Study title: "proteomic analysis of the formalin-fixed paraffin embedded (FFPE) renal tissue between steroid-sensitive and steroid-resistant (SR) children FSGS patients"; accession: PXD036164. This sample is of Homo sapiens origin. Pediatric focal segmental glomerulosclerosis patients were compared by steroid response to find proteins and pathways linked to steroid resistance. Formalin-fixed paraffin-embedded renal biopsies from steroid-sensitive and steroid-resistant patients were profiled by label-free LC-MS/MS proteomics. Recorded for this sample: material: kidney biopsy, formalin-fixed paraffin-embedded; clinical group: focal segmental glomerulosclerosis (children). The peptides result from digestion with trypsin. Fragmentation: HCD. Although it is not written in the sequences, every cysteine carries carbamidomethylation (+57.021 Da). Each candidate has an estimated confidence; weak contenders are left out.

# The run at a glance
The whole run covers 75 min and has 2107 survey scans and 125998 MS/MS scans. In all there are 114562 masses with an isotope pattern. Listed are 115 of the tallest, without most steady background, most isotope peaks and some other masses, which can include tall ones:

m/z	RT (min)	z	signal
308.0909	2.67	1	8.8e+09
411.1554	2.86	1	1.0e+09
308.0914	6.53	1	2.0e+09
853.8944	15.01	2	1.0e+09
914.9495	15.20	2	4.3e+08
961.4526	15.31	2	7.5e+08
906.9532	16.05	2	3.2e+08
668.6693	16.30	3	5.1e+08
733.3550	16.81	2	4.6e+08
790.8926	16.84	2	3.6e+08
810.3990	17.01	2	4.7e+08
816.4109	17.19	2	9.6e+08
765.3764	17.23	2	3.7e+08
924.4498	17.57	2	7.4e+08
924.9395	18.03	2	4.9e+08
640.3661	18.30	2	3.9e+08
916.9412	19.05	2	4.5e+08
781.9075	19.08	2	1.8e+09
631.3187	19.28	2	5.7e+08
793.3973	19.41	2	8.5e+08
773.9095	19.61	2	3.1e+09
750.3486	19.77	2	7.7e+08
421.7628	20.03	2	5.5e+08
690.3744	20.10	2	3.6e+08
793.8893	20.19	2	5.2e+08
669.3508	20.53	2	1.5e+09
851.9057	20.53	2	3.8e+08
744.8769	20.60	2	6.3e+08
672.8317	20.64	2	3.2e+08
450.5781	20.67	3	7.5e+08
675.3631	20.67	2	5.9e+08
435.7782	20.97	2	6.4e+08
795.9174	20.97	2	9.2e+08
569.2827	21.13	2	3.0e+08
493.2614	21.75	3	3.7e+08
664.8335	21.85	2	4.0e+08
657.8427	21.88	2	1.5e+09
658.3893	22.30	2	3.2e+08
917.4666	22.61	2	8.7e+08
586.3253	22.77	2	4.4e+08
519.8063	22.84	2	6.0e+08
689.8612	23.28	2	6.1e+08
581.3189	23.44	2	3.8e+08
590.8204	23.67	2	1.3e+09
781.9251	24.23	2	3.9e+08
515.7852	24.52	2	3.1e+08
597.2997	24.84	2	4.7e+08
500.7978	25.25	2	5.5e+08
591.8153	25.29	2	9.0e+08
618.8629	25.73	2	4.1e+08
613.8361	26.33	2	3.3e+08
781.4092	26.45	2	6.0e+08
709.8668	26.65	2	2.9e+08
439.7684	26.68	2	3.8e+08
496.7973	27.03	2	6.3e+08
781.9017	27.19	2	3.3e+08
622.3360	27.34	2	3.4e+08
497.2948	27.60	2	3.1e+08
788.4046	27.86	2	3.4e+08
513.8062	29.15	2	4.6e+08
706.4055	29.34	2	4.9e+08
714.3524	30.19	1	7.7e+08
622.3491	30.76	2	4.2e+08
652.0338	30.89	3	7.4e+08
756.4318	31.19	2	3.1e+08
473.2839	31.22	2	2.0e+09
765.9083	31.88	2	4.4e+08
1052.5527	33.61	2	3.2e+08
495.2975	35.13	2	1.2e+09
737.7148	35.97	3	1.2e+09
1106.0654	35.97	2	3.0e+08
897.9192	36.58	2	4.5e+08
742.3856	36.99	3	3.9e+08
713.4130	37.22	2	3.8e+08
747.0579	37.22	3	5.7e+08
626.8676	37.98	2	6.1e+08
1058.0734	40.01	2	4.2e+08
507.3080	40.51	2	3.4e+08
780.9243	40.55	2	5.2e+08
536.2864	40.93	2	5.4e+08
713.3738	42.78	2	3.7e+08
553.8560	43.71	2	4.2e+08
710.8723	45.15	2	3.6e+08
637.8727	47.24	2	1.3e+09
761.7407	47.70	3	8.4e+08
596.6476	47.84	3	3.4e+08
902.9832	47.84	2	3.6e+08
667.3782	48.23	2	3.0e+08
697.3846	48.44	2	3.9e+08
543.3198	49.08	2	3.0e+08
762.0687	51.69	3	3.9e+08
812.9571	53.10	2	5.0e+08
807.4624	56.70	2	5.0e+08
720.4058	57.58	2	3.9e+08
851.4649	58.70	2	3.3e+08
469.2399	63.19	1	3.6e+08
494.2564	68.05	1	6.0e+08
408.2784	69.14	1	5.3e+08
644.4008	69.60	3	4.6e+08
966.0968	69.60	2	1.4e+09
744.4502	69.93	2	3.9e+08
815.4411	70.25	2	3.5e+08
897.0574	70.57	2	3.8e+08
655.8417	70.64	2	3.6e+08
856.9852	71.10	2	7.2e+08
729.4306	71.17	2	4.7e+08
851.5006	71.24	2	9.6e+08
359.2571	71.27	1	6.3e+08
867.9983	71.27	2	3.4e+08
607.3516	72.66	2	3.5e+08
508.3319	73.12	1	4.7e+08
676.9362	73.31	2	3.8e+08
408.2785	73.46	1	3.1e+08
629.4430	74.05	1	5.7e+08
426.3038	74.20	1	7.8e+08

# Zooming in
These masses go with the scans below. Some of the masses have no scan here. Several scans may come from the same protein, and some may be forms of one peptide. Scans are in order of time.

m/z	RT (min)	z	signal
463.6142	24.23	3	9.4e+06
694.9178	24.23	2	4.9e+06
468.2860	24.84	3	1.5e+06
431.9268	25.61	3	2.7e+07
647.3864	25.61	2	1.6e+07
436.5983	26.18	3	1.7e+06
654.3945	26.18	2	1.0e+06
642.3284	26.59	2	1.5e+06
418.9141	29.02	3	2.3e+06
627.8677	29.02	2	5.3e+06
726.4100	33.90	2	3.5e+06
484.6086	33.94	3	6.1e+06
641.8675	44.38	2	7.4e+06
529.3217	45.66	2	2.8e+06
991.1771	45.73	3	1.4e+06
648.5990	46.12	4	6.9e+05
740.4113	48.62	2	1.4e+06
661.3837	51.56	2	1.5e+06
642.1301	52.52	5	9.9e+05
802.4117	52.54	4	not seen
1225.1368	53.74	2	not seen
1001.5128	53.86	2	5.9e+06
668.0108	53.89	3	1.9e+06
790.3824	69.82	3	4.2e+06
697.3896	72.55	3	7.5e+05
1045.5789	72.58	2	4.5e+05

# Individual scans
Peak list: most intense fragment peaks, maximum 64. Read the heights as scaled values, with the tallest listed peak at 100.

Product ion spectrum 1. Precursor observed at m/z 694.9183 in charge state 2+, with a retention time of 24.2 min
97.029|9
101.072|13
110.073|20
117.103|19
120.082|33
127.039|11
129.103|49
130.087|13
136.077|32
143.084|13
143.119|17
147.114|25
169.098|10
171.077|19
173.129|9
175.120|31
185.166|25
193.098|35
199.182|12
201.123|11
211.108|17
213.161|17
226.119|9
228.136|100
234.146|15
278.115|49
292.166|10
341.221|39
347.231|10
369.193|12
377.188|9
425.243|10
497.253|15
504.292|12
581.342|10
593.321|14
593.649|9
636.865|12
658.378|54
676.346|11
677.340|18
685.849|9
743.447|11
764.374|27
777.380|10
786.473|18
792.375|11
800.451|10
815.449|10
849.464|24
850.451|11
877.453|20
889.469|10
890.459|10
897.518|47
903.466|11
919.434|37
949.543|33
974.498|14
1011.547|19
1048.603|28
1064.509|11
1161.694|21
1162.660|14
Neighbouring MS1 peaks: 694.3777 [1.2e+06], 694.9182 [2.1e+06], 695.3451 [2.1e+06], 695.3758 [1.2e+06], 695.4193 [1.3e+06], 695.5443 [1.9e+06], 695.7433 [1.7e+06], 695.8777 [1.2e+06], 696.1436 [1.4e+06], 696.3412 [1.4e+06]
Peptide: VQIVYKPVDLSK (99%)
Source protein: Microtubule-associated protein tau (MAPT, P10636)
Peak annotations:
ion	m/z
imm Q	101.072
y1-18	129.103
y1-17	130.087
imm Y	136.077
y1	147.114
b2-17	211.108
b2	228.136
y2	234.146
b3	341.221
y3	347.231
int(PVDL)	425.243
y10^2+	581.342
y11-17^2+	636.865
y6	658.378
y7	786.473
y8	949.543
y9	1048.603
y10	1161.694

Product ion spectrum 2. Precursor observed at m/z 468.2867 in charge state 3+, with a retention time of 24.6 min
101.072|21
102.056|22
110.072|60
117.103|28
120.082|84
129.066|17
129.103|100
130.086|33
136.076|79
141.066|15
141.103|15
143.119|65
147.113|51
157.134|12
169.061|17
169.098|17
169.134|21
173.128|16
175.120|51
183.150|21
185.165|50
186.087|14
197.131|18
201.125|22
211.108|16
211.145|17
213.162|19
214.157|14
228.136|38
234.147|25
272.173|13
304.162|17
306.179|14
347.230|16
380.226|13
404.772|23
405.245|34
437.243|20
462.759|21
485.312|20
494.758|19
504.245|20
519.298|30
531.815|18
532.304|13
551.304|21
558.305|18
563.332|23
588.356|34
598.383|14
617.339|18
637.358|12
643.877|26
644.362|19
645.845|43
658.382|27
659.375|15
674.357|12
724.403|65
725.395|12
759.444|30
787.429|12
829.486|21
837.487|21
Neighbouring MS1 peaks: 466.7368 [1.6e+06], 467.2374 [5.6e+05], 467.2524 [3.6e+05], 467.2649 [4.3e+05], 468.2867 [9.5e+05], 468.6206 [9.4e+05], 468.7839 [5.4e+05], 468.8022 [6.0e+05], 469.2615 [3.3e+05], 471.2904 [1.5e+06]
Compared with scan 1, this peptide measures about 14.02 Da heavier. Recurring here: that scan's b2, y1, y2, y3 and y6. Moved by the same mass, divided by the ion's charge: that scan's y10^2+ to 588.356.
Peptide: VQIVYK[Methyl]PVDLSK (85%)
Source protein: Microtubule-associated protein tau (MAPT, P10636)
Peak annotations:
ion	m/z
imm Q	101.072
y1-18	129.103
y1-17	130.086
imm Y	136.076
y1	147.113
b2-17	211.108
b2	228.136
y2	234.147
y3	347.230
y9^2+	531.815
y10^2+	588.356
y11-17^2+	643.877
y6	658.382

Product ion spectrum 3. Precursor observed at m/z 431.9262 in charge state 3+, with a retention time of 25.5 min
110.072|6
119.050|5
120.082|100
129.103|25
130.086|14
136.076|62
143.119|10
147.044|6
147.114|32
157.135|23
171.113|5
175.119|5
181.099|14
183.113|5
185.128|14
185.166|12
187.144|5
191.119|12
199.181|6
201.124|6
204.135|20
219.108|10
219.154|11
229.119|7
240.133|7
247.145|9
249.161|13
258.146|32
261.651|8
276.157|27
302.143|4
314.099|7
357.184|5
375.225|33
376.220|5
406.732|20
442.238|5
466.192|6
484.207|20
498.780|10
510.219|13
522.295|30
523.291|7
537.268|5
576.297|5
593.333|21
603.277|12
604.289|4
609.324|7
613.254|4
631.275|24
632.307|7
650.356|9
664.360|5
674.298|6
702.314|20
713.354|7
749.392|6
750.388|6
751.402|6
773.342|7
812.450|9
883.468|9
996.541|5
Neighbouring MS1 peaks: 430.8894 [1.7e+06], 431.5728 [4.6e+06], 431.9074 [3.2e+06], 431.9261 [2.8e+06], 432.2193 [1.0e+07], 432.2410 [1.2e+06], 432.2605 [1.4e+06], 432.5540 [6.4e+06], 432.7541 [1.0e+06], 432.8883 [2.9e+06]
Peptide: LAILGIHNEVSK (99%)
Source protein: Alpha-actinin-1 (ACTN1, P12814)
Peak annotations:
ion	m/z
imm H	110.072
y1-18	129.103
y1-17	130.086
y1	147.114
a2	157.135
b2	185.128
y6^2+	357.184
y8^2+	442.238
y9^2+	498.780
b10-17^2+	522.295
y5	576.297
y6	713.354
y8	883.468

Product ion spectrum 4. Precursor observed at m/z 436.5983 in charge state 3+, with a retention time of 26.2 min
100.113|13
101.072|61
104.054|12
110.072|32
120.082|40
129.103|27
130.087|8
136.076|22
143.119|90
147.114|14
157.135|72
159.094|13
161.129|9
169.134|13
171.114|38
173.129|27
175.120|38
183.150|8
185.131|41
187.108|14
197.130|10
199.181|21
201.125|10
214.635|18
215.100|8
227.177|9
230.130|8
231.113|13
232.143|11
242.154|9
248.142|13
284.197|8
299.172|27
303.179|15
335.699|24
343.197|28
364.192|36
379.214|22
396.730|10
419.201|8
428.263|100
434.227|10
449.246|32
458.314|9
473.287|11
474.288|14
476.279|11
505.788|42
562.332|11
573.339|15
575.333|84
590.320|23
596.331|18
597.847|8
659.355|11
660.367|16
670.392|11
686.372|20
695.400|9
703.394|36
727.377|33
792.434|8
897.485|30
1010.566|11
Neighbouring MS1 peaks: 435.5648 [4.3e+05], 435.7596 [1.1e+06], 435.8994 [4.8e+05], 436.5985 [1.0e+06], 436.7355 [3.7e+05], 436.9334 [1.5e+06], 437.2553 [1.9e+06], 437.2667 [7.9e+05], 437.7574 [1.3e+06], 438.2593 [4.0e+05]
Relative to scan 3, this peptide measures about 14.02 Da heavier. The peaks in common include scan 3's b2 and y1. Moved by the same mass, divided by the ion's charge: scan 3's y5 to 590.320, y6 to 727.377, y6^2+ to 364.192, y8 to 897.485, y8^2+ to 449.246.
Peptide: LAILGIHNE[Methyl]VSK (85%)
Source protein: Alpha-actinin-1 (ACTN1, P12814)
Peak annotations:
ion	m/z
imm H	110.072
y1-18	129.103
y1-17	130.087
y1	147.114
a2	157.135
b2	185.131
y4-17^2+	230.130
int(ILG)	284.197
y6^2+	364.192
y8^2+	449.246
y4	476.279
y9^2+	505.788
y10^2+	562.332
y5	590.320
y11^2+	597.847
y6	727.377
y8	897.485
y9	1010.566

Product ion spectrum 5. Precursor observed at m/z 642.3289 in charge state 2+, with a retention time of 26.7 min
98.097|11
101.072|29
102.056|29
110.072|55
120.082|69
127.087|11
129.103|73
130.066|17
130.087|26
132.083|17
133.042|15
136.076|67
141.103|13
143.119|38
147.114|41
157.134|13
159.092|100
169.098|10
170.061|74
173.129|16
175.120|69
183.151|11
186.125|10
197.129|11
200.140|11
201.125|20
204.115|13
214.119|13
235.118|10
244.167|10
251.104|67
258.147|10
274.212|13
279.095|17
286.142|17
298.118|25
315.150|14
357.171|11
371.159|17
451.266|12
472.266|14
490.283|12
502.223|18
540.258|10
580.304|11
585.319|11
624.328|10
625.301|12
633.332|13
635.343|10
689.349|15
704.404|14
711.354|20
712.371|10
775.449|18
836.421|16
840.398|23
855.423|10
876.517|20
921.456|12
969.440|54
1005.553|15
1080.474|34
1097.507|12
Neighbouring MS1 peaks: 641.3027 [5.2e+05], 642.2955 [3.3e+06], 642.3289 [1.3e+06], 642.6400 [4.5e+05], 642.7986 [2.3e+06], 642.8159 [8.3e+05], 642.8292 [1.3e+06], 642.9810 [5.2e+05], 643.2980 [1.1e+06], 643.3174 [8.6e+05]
Peptide: DYETATLSE[Methyl]IK (35%)
Source protein: Alpha-actinin-1 (ACTN1, P12814), if the peptide is right
Peak annotations:
ion	m/z
imm E	102.056
y1-18	129.103
y1-17	130.087
imm Y	136.076
y1	147.114
a2	251.104
b2	279.095
y4	490.283
y7	775.449
y8	876.517
y9	1005.553

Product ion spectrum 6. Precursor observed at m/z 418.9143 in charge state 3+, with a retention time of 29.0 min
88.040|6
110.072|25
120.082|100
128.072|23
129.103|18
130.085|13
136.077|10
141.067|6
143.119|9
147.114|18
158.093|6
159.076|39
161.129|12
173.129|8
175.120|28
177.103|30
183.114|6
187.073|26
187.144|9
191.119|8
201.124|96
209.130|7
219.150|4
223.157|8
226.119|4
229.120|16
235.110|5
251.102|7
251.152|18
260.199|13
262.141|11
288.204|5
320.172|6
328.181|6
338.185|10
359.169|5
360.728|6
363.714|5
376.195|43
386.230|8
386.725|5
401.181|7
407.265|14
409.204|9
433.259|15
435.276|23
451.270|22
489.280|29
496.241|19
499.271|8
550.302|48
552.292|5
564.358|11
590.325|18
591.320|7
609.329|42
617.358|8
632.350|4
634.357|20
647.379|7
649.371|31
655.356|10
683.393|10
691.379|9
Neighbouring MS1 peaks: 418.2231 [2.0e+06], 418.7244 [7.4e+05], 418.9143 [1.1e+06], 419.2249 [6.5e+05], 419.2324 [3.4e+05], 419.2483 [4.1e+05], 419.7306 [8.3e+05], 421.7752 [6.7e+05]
Peptide: HLSLLTTLSNR (99%)
Source protein: Vitamin D-binding protein (GC, P02774)
Peak annotations:
ion	m/z
imm H	110.072
y1-17	158.093
y1	175.120
a2	223.157
b2	251.152
b3-18	320.172
b3	338.185
y3-17	359.169
y3	376.195
b4-18	433.259
b4	451.270
y4	489.280
b5	564.358
y5	590.325
y6	691.379

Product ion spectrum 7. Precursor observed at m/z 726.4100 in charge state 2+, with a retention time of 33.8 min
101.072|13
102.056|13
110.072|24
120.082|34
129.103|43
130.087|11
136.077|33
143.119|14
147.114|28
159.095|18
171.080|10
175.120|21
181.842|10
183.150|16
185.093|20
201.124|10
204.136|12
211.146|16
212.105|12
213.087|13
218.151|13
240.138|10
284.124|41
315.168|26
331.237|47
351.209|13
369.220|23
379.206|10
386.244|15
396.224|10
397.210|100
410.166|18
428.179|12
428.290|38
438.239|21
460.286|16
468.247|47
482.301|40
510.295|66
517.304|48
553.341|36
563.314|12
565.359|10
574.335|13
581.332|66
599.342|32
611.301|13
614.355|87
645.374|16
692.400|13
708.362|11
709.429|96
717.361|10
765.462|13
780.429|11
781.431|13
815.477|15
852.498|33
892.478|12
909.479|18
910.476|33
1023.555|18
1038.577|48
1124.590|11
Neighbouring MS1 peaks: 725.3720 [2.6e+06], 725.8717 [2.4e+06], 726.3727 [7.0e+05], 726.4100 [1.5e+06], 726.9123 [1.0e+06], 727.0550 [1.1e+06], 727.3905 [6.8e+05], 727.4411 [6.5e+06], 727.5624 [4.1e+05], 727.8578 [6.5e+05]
Peptide: GSLGVWSSIHPALK (98%)
Source protein: Sodium-dependent neutral amino acid transporter B(0)AT1 (SLC6A19, Q695T7)
Peak annotations:
ion	m/z
imm H	110.072
y1-18	129.103
y1-17	130.087
y1	147.114
imm W	159.095
b3-18	240.138
b4	315.168
y3	331.237
b5-18	396.224
y4	428.290
y12-18^2+	645.374
y7	765.462
y8	852.498
y9	1038.577
Likely also present: DPNTIETLQSFGK/2 at m/z 725.37, with y2 204.136, b2 213.087, b4 428.179, y4 438.239, y7 780.429, y8 909.479

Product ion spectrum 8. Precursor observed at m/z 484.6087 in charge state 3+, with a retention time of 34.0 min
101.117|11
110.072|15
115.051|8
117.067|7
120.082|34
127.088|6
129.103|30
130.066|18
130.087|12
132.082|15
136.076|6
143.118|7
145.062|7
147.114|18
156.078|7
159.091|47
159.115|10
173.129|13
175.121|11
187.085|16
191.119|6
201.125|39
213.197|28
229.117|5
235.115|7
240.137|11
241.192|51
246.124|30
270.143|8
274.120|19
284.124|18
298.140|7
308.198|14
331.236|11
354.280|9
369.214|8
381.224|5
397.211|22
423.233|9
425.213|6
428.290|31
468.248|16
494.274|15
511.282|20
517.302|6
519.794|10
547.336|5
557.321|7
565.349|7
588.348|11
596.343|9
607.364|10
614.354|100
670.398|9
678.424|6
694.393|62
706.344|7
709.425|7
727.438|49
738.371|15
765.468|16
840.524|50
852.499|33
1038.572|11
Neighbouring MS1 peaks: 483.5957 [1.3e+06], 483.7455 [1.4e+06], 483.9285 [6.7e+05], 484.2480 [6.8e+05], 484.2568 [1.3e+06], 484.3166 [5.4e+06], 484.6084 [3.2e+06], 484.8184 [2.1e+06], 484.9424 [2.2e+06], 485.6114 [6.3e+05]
Same neutral mass as scan 7, in a different charge state and at about the same time. The peaks in common include that scan's y1, y3, y4, y7, y8 and y9.
Peptide: GSLGVWSSIHPALK (99%)
Source protein: Sodium-dependent neutral amino acid transporter B(0)AT1 (SLC6A19, Q695T7)
Peak annotations:
ion	m/z
imm H	110.072
a2	117.067
y1-18	129.103
y1-17	130.087
b2	145.062
y1	147.114
imm W	159.091
b3-18	240.137
y3	331.236
y4	428.290
y9-17^2+	511.282
y9^2+	519.794
y5	565.349
y7	765.468
y8	852.499
y9	1038.572

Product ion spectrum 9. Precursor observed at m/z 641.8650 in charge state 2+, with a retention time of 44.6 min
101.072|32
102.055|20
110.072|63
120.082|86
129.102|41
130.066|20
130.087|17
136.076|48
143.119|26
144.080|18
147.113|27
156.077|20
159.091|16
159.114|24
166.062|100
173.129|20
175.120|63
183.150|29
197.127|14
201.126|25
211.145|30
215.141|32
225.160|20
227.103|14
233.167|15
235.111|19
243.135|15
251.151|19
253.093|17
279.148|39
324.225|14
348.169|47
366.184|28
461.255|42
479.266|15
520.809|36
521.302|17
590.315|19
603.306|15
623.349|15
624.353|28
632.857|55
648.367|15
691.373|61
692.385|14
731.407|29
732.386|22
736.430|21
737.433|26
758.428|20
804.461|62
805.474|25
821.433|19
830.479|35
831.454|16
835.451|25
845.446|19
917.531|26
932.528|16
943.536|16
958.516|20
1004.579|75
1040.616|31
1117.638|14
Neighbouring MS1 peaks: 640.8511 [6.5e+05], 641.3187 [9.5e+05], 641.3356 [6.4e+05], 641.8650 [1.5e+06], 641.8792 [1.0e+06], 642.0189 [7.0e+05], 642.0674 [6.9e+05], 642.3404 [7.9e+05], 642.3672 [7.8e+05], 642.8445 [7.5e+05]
Relative to scan 6, the neutral mass is about 27.99 Da heavier. Shared peaks include that scan's y1, y5 and y6. Moved by the same mass: scan 6's b2 to 279.148, b3 to 366.184, b4 to 479.266.
Peptide: [Formyl]-HLSLLTTLSNR (90%)
Source protein: Vitamin D-binding protein (GC, P02774)
Peak annotations:
ion	m/z
imm H	110.072
b1	166.062
y1	175.120
a2	251.151
b2	279.148
b3-18	348.169
b3	366.184
b4-18	461.255
b4	479.266
y5	590.315
precursor-18^2+	632.857
y6	691.373
y7	804.461
y8	917.531
y9	1004.579
y10	1117.638

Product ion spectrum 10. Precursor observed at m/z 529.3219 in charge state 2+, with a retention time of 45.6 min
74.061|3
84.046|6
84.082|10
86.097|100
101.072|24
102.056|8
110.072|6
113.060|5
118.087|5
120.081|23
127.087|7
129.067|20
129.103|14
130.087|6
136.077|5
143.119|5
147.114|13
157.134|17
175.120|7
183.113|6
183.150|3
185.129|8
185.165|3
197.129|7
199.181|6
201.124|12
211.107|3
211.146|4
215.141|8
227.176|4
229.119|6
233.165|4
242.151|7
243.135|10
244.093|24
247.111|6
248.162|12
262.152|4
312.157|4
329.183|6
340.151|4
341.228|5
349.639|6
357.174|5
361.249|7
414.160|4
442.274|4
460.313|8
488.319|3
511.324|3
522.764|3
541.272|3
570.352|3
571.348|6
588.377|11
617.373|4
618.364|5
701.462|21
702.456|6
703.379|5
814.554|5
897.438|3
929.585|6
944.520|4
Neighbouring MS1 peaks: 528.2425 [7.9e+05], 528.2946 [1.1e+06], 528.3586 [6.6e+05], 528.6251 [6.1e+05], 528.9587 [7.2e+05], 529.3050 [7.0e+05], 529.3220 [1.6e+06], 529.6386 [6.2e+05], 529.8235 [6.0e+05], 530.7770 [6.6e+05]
Peptide: DQLLVTIQK (95%)
Source protein: Transient receptor potential cation channel subfamily M member 3 (TRPM3, Q9HCF6)
Peak annotations:
ion	m/z
imm T	74.061
imm Q-17	84.046
imm K-17	84.082
imm L/I	86.097
imm Q	101.072
y1-18	129.103
y1-17	130.087
y1	147.114
b2	244.093
a3	329.183
b3-17	340.151
b3	357.174
y5-18	570.352
y5-17	571.348
y5	588.377
y6	701.462
y7	814.554

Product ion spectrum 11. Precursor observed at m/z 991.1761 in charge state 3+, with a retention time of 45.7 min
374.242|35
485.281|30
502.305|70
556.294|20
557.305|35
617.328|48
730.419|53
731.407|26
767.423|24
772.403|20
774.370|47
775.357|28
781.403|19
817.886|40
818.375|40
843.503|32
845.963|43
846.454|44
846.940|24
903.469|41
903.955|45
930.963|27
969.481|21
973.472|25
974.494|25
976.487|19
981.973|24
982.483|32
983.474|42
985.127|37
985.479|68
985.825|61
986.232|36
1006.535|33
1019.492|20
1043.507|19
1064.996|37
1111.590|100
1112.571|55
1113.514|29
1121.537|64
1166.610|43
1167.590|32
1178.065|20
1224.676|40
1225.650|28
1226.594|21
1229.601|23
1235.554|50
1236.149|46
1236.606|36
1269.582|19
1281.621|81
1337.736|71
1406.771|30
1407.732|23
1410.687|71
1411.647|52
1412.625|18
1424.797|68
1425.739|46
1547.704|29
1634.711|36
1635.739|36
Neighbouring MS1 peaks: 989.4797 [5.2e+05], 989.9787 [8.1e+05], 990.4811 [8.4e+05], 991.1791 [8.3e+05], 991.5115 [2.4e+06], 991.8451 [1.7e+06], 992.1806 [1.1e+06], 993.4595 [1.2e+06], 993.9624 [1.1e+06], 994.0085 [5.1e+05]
Peptide: EVATRPLTQDLLSHEDCYILDQGGLK (99%)
Source protein: Villin-1 (VIL1, P09327)
Peak annotations:
ion	m/z
y4	374.242
y5-17	485.281
y5	502.305
b10^2+	556.294
b5	557.305
y6	617.328
y7	730.419
b14-18^2+	772.403
y13^2+	774.370
y14^2+	817.886
y8	843.503
b15^2+	845.963
b16^2+	903.469
y16^2+	930.963
b17^2+	983.474
precursor-17^3+	985.479
y18-18^2+	1043.507
b18^2+	1064.996
b10	1111.590
b19^2+	1121.537
y10	1166.610
b20^2+	1178.065
b11	1224.676
b21-18^2+	1226.594
y11	1281.621
b12	1337.736
b13-18	1406.771
b13-17	1407.732
y12	1410.687
b13	1424.797
y13	1547.704

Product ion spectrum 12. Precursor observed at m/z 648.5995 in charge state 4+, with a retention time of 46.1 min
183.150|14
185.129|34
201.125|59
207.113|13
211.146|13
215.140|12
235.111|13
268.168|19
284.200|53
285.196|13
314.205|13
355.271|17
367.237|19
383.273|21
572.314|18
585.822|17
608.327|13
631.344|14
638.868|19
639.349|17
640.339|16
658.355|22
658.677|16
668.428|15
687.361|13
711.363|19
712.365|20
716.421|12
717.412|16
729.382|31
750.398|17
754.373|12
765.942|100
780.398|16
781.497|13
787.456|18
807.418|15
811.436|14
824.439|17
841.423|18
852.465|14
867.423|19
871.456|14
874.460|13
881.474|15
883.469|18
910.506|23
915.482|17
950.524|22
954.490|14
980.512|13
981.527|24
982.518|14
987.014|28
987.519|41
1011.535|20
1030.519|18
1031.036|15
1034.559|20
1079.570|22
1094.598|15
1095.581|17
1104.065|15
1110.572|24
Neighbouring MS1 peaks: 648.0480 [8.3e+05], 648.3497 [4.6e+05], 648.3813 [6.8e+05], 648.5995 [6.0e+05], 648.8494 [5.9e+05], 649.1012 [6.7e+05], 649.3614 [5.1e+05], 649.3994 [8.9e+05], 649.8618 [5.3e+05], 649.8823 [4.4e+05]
Peptide: AITVFSPDGHLFQVEYAQEAVK[Methyl]K (25%) / AITVFSPDGHLFQVEYAQE[Methyl]AVKK (10%)
Same sequence; the site is what is uncertain.
Source protein: Proteasome subunit alpha type-7 (PSMA7, O14818) (or a close relative), if the peptide is right
Peak annotations (top candidate):
ion	m/z
b2	185.129
b3-18	268.168
b4-18	367.237
y17^3+	658.355
y18^3+	687.361
y6	716.421
y7	787.456
y14^2+	852.465
y8	950.524
y17^2+	987.014
y17^2+ isotope	987.519
y18^2+	1030.519
y9	1079.570
y19^2+	1104.065

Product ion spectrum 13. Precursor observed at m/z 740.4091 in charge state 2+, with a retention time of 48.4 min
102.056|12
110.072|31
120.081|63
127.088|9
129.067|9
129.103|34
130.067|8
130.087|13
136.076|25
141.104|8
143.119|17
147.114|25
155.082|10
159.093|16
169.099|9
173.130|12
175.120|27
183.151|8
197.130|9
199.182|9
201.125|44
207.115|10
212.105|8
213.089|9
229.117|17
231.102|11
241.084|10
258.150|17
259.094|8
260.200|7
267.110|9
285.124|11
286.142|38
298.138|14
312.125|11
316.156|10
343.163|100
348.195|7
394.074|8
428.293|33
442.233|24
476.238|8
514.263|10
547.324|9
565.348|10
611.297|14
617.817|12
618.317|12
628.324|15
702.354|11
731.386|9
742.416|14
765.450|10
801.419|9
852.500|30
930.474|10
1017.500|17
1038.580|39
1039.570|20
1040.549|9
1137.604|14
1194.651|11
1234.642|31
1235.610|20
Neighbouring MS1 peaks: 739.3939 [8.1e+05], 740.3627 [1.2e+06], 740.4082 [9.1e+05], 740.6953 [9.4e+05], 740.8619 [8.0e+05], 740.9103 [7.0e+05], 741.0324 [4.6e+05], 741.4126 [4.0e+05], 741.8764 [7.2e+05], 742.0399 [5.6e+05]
Compared with scan 7, this peptide measures about 28.00 Da heavier. Shared peaks include that scan's y1, y4, y8 and y9. Moved by the same mass: scan 7's b4 to 343.163.
Peptide: [Formyl]-GSLGVWSSIHPALK (90%)
Source protein: Sodium-dependent neutral amino acid transporter B(0)AT1 (SLC6A19, Q695T7)
Peak annotations:
ion	m/z
imm H	110.072
y1-18	129.103
y1-17	130.087
y1	147.114
imm W	159.093
a3	258.150
y2	260.200
b3	286.142
b4	343.163
y4	428.293
b5	442.233
y5	565.348
y8	852.500
y9	1038.580

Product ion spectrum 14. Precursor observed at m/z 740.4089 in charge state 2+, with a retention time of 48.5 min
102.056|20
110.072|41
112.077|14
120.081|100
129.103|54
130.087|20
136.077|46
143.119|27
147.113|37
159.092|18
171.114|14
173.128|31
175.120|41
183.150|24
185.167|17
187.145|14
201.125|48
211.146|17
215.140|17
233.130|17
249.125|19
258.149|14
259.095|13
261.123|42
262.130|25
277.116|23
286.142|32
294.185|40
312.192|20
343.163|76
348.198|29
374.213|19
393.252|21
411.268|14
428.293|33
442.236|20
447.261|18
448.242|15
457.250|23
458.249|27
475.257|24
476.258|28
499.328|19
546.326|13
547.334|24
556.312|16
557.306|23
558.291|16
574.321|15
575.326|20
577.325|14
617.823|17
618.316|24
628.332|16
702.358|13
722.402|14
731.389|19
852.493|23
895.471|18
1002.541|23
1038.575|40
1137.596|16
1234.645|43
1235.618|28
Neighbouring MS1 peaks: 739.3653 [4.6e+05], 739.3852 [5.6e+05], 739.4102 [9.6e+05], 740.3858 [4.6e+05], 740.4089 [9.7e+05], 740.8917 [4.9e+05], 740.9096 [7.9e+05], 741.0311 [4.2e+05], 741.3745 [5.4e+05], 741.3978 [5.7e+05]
Peptide: [Formyl]-GSLGVWSSIHPALK (30%)
Source protein: Sodium-dependent neutral amino acid transporter B(0)AT1 (SLC6A19, Q695T7), if the peptide is right
Peak annotations:
ion	m/z
imm H	110.072
y1-18	129.103
y1-17	130.087
y1	147.113
imm W	159.092
a3	258.149
b3	286.142
b4	343.163
y4-17	411.268
y4	428.293
b5	442.236
precursor-18^2+	731.389
y8	852.493
y9	1038.575

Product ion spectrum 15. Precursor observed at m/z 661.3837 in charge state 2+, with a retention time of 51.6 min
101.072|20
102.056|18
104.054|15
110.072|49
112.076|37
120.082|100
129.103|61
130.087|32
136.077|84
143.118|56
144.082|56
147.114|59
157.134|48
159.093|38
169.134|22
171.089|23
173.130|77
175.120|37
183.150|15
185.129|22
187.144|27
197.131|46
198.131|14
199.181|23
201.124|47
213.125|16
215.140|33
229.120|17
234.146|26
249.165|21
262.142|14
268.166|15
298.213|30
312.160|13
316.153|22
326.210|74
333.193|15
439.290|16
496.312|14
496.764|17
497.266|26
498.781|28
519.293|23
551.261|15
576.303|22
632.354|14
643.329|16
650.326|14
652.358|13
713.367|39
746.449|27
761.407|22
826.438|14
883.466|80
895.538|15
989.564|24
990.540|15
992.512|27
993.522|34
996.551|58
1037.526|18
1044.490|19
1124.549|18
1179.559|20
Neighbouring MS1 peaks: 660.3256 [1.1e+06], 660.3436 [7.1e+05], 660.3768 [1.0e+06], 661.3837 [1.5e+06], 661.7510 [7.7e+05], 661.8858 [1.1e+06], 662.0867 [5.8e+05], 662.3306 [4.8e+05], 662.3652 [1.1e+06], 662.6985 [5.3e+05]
Relative to scan 3, this peptide measures about 28.00 Da heavier. Shared peaks include scan 3's y1, y5, y6, y8 and y9^2+. Moved by the same mass: scan 3's b2 to 213.125.
Peptide: [Formyl]-LAILGIHNEVSK (85%)
Source protein: Alpha-actinin-1 (ACTN1, P12814)
Peak annotations:
ion	m/z
imm E	102.056
imm H	110.072
y1-18	129.103
y1-17	130.087
y1	147.114
a2	185.129
b2	213.125
y2	234.146
a3	298.213
int(EVS)	316.153
b3	326.210
b4	439.290
b5	496.312
y9^2+	498.781
y5	576.303
y6	713.367
b7	746.449
y7	826.438
y8	883.466
y9	996.551

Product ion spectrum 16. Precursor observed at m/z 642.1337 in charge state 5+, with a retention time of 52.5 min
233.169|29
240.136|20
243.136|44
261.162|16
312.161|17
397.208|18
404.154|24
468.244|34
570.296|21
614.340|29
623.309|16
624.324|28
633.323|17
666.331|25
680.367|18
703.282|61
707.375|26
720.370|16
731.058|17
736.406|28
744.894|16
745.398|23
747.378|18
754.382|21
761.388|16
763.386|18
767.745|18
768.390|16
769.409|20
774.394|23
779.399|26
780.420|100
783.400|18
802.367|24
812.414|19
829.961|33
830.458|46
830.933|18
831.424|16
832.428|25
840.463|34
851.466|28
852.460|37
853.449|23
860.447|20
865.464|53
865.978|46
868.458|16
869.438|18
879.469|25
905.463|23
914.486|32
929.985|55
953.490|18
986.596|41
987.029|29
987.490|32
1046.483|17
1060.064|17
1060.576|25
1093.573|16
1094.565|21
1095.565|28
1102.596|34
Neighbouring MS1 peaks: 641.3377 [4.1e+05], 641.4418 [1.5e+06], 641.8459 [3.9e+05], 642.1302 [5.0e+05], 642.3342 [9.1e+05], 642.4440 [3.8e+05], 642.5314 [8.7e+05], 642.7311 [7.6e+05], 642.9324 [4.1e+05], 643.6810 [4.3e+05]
Peptide: LESEEDVSQAFLEAVAEEKPHVKPYFSK (90%)
Source protein: Myosin light chain kinase, smooth muscle (MYLK, Q15746)
Peak annotations:
ion	m/z
b2	243.136
b3-18	312.161
y5-18	623.309
y11^2+	680.367
b6	703.282
y12^2+	744.894
y12^2+ isotope	745.398
y13^2+	780.420
y14^2+	829.961
y14^2+ isotope	830.458
y7-17	851.466
y15^2+	865.464
y16^2+	929.985
y18^2+	1060.064
y19^2+	1095.565
y9	1102.596

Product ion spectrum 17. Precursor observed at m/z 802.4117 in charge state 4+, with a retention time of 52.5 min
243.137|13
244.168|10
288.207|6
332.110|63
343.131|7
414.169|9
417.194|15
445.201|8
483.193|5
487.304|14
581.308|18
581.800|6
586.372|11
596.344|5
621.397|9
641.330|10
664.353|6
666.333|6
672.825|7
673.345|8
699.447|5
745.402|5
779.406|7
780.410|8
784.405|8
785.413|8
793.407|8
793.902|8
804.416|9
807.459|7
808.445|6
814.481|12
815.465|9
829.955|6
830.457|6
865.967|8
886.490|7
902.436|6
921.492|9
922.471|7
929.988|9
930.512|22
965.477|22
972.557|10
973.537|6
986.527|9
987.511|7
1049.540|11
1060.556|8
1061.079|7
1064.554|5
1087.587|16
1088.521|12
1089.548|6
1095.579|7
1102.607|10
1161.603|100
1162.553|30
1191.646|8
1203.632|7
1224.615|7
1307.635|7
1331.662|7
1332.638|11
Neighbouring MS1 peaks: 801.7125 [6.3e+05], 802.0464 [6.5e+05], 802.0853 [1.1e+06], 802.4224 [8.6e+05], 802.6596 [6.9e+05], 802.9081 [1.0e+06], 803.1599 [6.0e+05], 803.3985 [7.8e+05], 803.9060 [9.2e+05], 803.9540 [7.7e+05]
Same neutral mass as scan 16, at another charge and at about the same time. Recurring here: that scan's b2, y9, y13^2+, y14^2+, y16^2+ and y19^2+.
Peptide: LESEEDVSQAFLEAVAEEKPHVKPYFSK (90%)
Source protein: Myosin light chain kinase, smooth muscle (MYLK, Q15746)
Peak annotations:
ion	m/z
b2	243.137
y5	641.330
y13^2+	780.410
y14^2+	829.955
y14^2+ isotope	830.457
y16-17^2+	921.492
y16^2+	929.988
y17^2+	986.527
y19^2+	1095.579
y9	1102.607

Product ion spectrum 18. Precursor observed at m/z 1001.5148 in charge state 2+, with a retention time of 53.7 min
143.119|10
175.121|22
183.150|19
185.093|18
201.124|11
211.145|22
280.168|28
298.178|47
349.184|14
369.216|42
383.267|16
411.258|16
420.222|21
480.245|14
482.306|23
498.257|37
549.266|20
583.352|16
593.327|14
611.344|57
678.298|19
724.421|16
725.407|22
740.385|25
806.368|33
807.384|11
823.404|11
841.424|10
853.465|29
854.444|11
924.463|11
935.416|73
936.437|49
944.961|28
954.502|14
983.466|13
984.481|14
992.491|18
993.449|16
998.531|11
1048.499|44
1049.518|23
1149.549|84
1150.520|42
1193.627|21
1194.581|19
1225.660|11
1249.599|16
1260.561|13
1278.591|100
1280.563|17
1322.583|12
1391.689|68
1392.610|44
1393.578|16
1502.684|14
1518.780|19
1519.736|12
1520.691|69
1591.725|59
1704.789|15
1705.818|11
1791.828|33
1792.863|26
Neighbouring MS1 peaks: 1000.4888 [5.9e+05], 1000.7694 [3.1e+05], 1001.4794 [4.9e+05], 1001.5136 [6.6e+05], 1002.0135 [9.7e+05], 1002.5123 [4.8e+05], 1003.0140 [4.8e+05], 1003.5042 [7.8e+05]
Peptide: IPSLAELETIEQEEASSR (99%)
Source protein: Sodium-dependent neutral amino acid transporter B(0)AT1 (SLC6A19, Q695T7)
Peak annotations:
ion	m/z
y1	175.121
a2	183.150
int(PS)	185.093
int(SL)	201.124
b2	211.145
b3-18	280.168
b3	298.178
y3	349.184
int(PSLA)	369.216
a4	383.267
b4	411.258
y4	420.222
b5	482.306
int(PSLAE)	498.257
y5	549.266
b6-18	593.327
b6	611.344
y6	678.298
b7	724.421
y7	806.368
b8	853.465
y8	935.416
y17-17^2+	936.437
y17^2+	944.961
b9	954.502
precursor-18^2+	992.491
y9	1048.499
y10	1149.549
y11-18	1260.561
y11	1278.591
y12	1391.689
y13-18	1502.684
y13	1520.691
y14	1591.725
y16	1791.828

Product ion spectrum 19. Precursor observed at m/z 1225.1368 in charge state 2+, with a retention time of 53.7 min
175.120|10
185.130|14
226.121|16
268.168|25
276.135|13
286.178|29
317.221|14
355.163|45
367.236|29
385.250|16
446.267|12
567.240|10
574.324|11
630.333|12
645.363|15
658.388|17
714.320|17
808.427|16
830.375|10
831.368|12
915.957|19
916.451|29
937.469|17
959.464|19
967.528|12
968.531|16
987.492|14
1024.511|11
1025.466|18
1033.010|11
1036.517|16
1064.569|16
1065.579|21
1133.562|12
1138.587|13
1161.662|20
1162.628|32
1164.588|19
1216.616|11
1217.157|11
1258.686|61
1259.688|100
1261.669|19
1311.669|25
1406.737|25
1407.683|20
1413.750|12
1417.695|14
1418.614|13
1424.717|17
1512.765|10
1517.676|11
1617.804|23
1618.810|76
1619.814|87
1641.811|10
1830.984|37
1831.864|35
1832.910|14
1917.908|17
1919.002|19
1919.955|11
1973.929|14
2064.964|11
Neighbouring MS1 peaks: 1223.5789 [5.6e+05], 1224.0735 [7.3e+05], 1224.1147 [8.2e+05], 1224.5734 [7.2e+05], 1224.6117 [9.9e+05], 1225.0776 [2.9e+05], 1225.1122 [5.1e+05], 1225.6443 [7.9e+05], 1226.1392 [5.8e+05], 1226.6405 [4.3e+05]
Peptide: AITVFSPDGHLFQVEYAQEAVK (99%)
Source protein: Proteasome subunit alpha type-7 (PSMA7, O14818) (or a close relative)
Peak annotations:
ion	m/z
b2	185.130
b3-18	268.168
b3	286.178
y3	317.221
b4-18	367.236
b4	385.250
y4	446.267
y5	574.324
y6	645.363
y7	808.427
y16^2+	915.957
y16^2+ isotope	916.451
y8	937.469
y17^2+	959.464
y18-17^2+	1024.511
y18^2+	1033.010
y9	1036.517
b11	1138.587
y10	1164.588
precursor-17^2+	1216.616
y11	1311.669
y12-18	1406.737
y12	1424.717
b14	1512.765
y14	1618.810
y14 isotope	1619.814
b15	1641.811
y17	1917.908
y18	2064.964
Likely also present: EAFQPQEPDFPPPPPDLEQLR/2 at m/z 1224.11, with y1 175.120, y5 658.388, b7 830.375, y8 967.528, y11 1258.686

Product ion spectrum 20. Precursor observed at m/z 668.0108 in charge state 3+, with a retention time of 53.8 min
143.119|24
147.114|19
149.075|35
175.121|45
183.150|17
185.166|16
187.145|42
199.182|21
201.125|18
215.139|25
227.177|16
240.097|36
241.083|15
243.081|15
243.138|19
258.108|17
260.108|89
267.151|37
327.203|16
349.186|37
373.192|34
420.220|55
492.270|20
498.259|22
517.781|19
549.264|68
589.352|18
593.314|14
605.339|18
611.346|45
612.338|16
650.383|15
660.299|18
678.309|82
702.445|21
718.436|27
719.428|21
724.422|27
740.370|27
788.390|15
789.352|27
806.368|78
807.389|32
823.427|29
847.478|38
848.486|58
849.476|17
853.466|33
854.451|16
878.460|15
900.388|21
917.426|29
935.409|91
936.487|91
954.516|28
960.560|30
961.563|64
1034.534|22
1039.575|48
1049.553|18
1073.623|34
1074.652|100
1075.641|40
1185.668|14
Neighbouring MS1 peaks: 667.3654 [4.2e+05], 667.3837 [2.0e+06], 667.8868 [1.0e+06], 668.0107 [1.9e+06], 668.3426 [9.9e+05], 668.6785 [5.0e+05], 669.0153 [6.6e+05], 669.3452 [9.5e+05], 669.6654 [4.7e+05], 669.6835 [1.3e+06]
The same neutral mass as scan 18, at another charge and at about the same time. Recurring here: that scan's b9, y1, y3, y4, y5, y6, y7 and y8.
Peptide: IPSLAELETIEQEEASSR (99%)
Source protein: Sodium-dependent neutral amino acid transporter B(0)AT1 (SLC6A19, Q695T7)
Peak annotations:
ion	m/z
y1	175.121
a2	183.150
y3	349.186
y4	420.220
int(PSLAE)	498.259
y5	549.264
b6	611.346
y6-18	660.299
y6	678.309
b7	724.422
y7-17	789.352
y7	806.368
b8	853.466
y8	935.409
b9	954.516

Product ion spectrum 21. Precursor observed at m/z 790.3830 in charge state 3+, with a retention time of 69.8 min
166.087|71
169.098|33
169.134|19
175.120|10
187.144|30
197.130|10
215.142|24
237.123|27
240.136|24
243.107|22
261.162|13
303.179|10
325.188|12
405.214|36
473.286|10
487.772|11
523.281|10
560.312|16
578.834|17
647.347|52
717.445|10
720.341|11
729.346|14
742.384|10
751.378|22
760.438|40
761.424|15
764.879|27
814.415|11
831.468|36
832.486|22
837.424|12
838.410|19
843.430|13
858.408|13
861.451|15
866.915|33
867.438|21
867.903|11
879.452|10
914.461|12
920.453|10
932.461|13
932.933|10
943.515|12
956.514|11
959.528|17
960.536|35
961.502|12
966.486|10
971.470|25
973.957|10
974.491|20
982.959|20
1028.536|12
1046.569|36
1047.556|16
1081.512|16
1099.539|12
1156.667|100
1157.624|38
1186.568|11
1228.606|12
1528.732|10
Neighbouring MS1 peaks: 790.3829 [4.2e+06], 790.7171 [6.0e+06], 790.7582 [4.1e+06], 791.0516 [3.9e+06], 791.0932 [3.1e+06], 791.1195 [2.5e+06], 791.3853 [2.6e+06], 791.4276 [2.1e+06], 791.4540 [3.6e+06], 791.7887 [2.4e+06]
Peptide: KEEHLSIEDFTQAFGMTPAAF (99%)
Source protein: Villin-1 (VIL1, P09327)
Peak annotations:
ion	m/z
y1	166.087
y2	237.123
b2-18	240.136
y4	405.214
b12-18^2+	720.341
b12^2+	729.346
b13^2+	764.879
b14^2+	838.410
b15-17^2+	858.408
b15^2+	866.915
b8	966.486
b17-18^2+	973.957
b17^2+	982.959
b9	1081.512
b10	1228.606
b13	1528.732

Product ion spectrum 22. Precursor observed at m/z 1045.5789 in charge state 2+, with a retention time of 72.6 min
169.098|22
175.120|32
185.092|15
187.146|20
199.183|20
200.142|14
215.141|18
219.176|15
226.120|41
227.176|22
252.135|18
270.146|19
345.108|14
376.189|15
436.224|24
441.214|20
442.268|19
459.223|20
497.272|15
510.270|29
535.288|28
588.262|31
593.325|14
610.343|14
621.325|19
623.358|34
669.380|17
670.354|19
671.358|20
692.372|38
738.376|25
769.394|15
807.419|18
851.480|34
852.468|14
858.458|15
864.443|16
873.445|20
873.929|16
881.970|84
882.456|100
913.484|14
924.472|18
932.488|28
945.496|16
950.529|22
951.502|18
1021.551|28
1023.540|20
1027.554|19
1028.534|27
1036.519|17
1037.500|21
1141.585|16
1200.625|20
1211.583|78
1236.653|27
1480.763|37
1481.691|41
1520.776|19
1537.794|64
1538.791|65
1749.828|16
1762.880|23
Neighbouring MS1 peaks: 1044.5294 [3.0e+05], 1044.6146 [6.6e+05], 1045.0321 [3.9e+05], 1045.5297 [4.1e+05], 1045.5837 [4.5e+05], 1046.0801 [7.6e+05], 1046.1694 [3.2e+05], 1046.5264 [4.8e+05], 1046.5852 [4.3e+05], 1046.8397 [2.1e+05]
Peptide: LLTPQGPFSQAVLDIFTSR (99%)
Source protein: Cytosolic phospholipase A2 zeta (PLA2G4F, Q68DD2)
Peak annotations:
ion	m/z
y1	175.120
a2	199.183
b2	227.176
int(DIF)	376.189
y4	510.270
b6-17	593.325
y5	623.358
y12^2+	692.372
y6	738.376
y14^2+	769.394
y16-17^2+	873.445
y16^2+	881.970
b9-17	924.472
y17^2+	932.488
y8	950.529
y9	1021.551
y11	1236.653
y13	1480.763
y14-17	1520.776
y14	1537.794
y14 isotope	1538.791
y16	1762.880

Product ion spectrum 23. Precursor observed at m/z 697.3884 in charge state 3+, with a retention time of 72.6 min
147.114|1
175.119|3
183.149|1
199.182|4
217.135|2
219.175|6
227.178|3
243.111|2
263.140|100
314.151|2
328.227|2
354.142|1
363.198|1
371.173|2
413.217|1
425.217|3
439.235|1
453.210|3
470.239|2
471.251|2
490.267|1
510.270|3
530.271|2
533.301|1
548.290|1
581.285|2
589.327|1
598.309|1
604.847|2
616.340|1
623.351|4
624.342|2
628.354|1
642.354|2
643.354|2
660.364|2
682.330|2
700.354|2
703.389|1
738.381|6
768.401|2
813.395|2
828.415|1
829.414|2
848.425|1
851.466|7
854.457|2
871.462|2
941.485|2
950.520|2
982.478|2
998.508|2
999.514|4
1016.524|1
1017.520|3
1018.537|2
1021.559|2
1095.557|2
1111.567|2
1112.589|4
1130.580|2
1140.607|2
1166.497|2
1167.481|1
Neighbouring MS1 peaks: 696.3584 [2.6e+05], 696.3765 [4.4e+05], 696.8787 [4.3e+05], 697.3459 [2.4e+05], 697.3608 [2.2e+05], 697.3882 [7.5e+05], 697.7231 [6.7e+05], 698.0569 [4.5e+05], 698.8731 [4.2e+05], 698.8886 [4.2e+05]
Same neutral mass as scan 22, at another charge and at about the same time. The peaks in common include that scan's b2, y1, y4, y5, y6, y8 and y9.
Peptide: LLTPQGPFSQAVLDIFTSR (99%)
Source protein: Cytosolic phospholipase A2 zeta (PLA2G4F, Q68DD2)
Peak annotations:
ion	m/z
y1	175.119
a2	199.182
b2	227.178
b3	328.227
y3	363.198
y4	510.270
y5	623.351
y6	738.381
y7	851.466
y8	950.520
y9	1021.559
b11	1140.607

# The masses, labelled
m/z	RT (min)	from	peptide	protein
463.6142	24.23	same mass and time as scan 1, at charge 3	VQIVYKPVDLSK	MAPT
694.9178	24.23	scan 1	VQIVYKPVDLSK	MAPT
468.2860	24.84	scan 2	VQIVYK[Methyl]PVDLSK	MAPT
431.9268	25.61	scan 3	LAILGIHNEVSK	ACTN1
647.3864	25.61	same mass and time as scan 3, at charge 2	LAILGIHNEVSK	ACTN1
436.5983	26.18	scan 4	LAILGIHNE[Methyl]VSK	ACTN1
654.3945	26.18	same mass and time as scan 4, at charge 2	LAILGIHNE[Methyl]VSK	ACTN1
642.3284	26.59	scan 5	DYETATLSE[Methyl]IK (only a guess)	ACTN1, if the peptide is right
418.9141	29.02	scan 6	HLSLLTTLSNR	GC
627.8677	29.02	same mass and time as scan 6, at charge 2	HLSLLTTLSNR	GC
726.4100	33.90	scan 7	GSLGVWSSIHPALK	SLC6A19
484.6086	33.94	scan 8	GSLGVWSSIHPALK	SLC6A19
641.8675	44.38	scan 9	[Formyl]-HLSLLTTLSNR	GC
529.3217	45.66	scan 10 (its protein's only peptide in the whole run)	DQLLVTIQK	TRPM3 (rests on one peptide)
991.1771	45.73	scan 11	EVATRPLTQDLLSHEDCYILDQGGLK	VIL1
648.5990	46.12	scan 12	AITVFSPDGHLFQVEYAQEAVK[Methyl]K (only a guess)	PSMA7 (or a close relative), if the peptide is right
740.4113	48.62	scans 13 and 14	[Formyl]-GSLGVWSSIHPALK	SLC6A19
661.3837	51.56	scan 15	[Formyl]-LAILGIHNEVSK	ACTN1
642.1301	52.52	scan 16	LESEEDVSQAFLEAVAEEKPHVKPYFSK	MYLK
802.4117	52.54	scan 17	LESEEDVSQAFLEAVAEEKPHVKPYFSK	MYLK
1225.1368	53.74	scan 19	AITVFSPDGHLFQVEYAQEAVK	PSMA7 (or a close relative)
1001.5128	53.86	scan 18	IPSLAELETIEQEEASSR	SLC6A19
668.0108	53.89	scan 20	IPSLAELETIEQEEASSR	SLC6A19
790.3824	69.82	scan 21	KEEHLSIEDFTQAFGMTPAAF	VIL1
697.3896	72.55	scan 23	LLTPQGPFSQAVLDIFTSR	PLA2G4F
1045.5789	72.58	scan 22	LLTPQGPFSQAVLDIFTSR	PLA2G4F

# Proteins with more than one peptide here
- Scans 7, 8, 13, 18 and 20: 2 peptides of Sodium-dependent neutral amino acid transporter B(0)AT1 (SLC6A19, Q695T7). These scans cover residues 15-32 and 99-112 of its 634 residues. Scan 14 may belong here too.
- Scans 11 and 21: 2 peptides of Villin-1 (VIL1, P09327). These scans cover residues 269-294 and 789-809 of its 827 residues.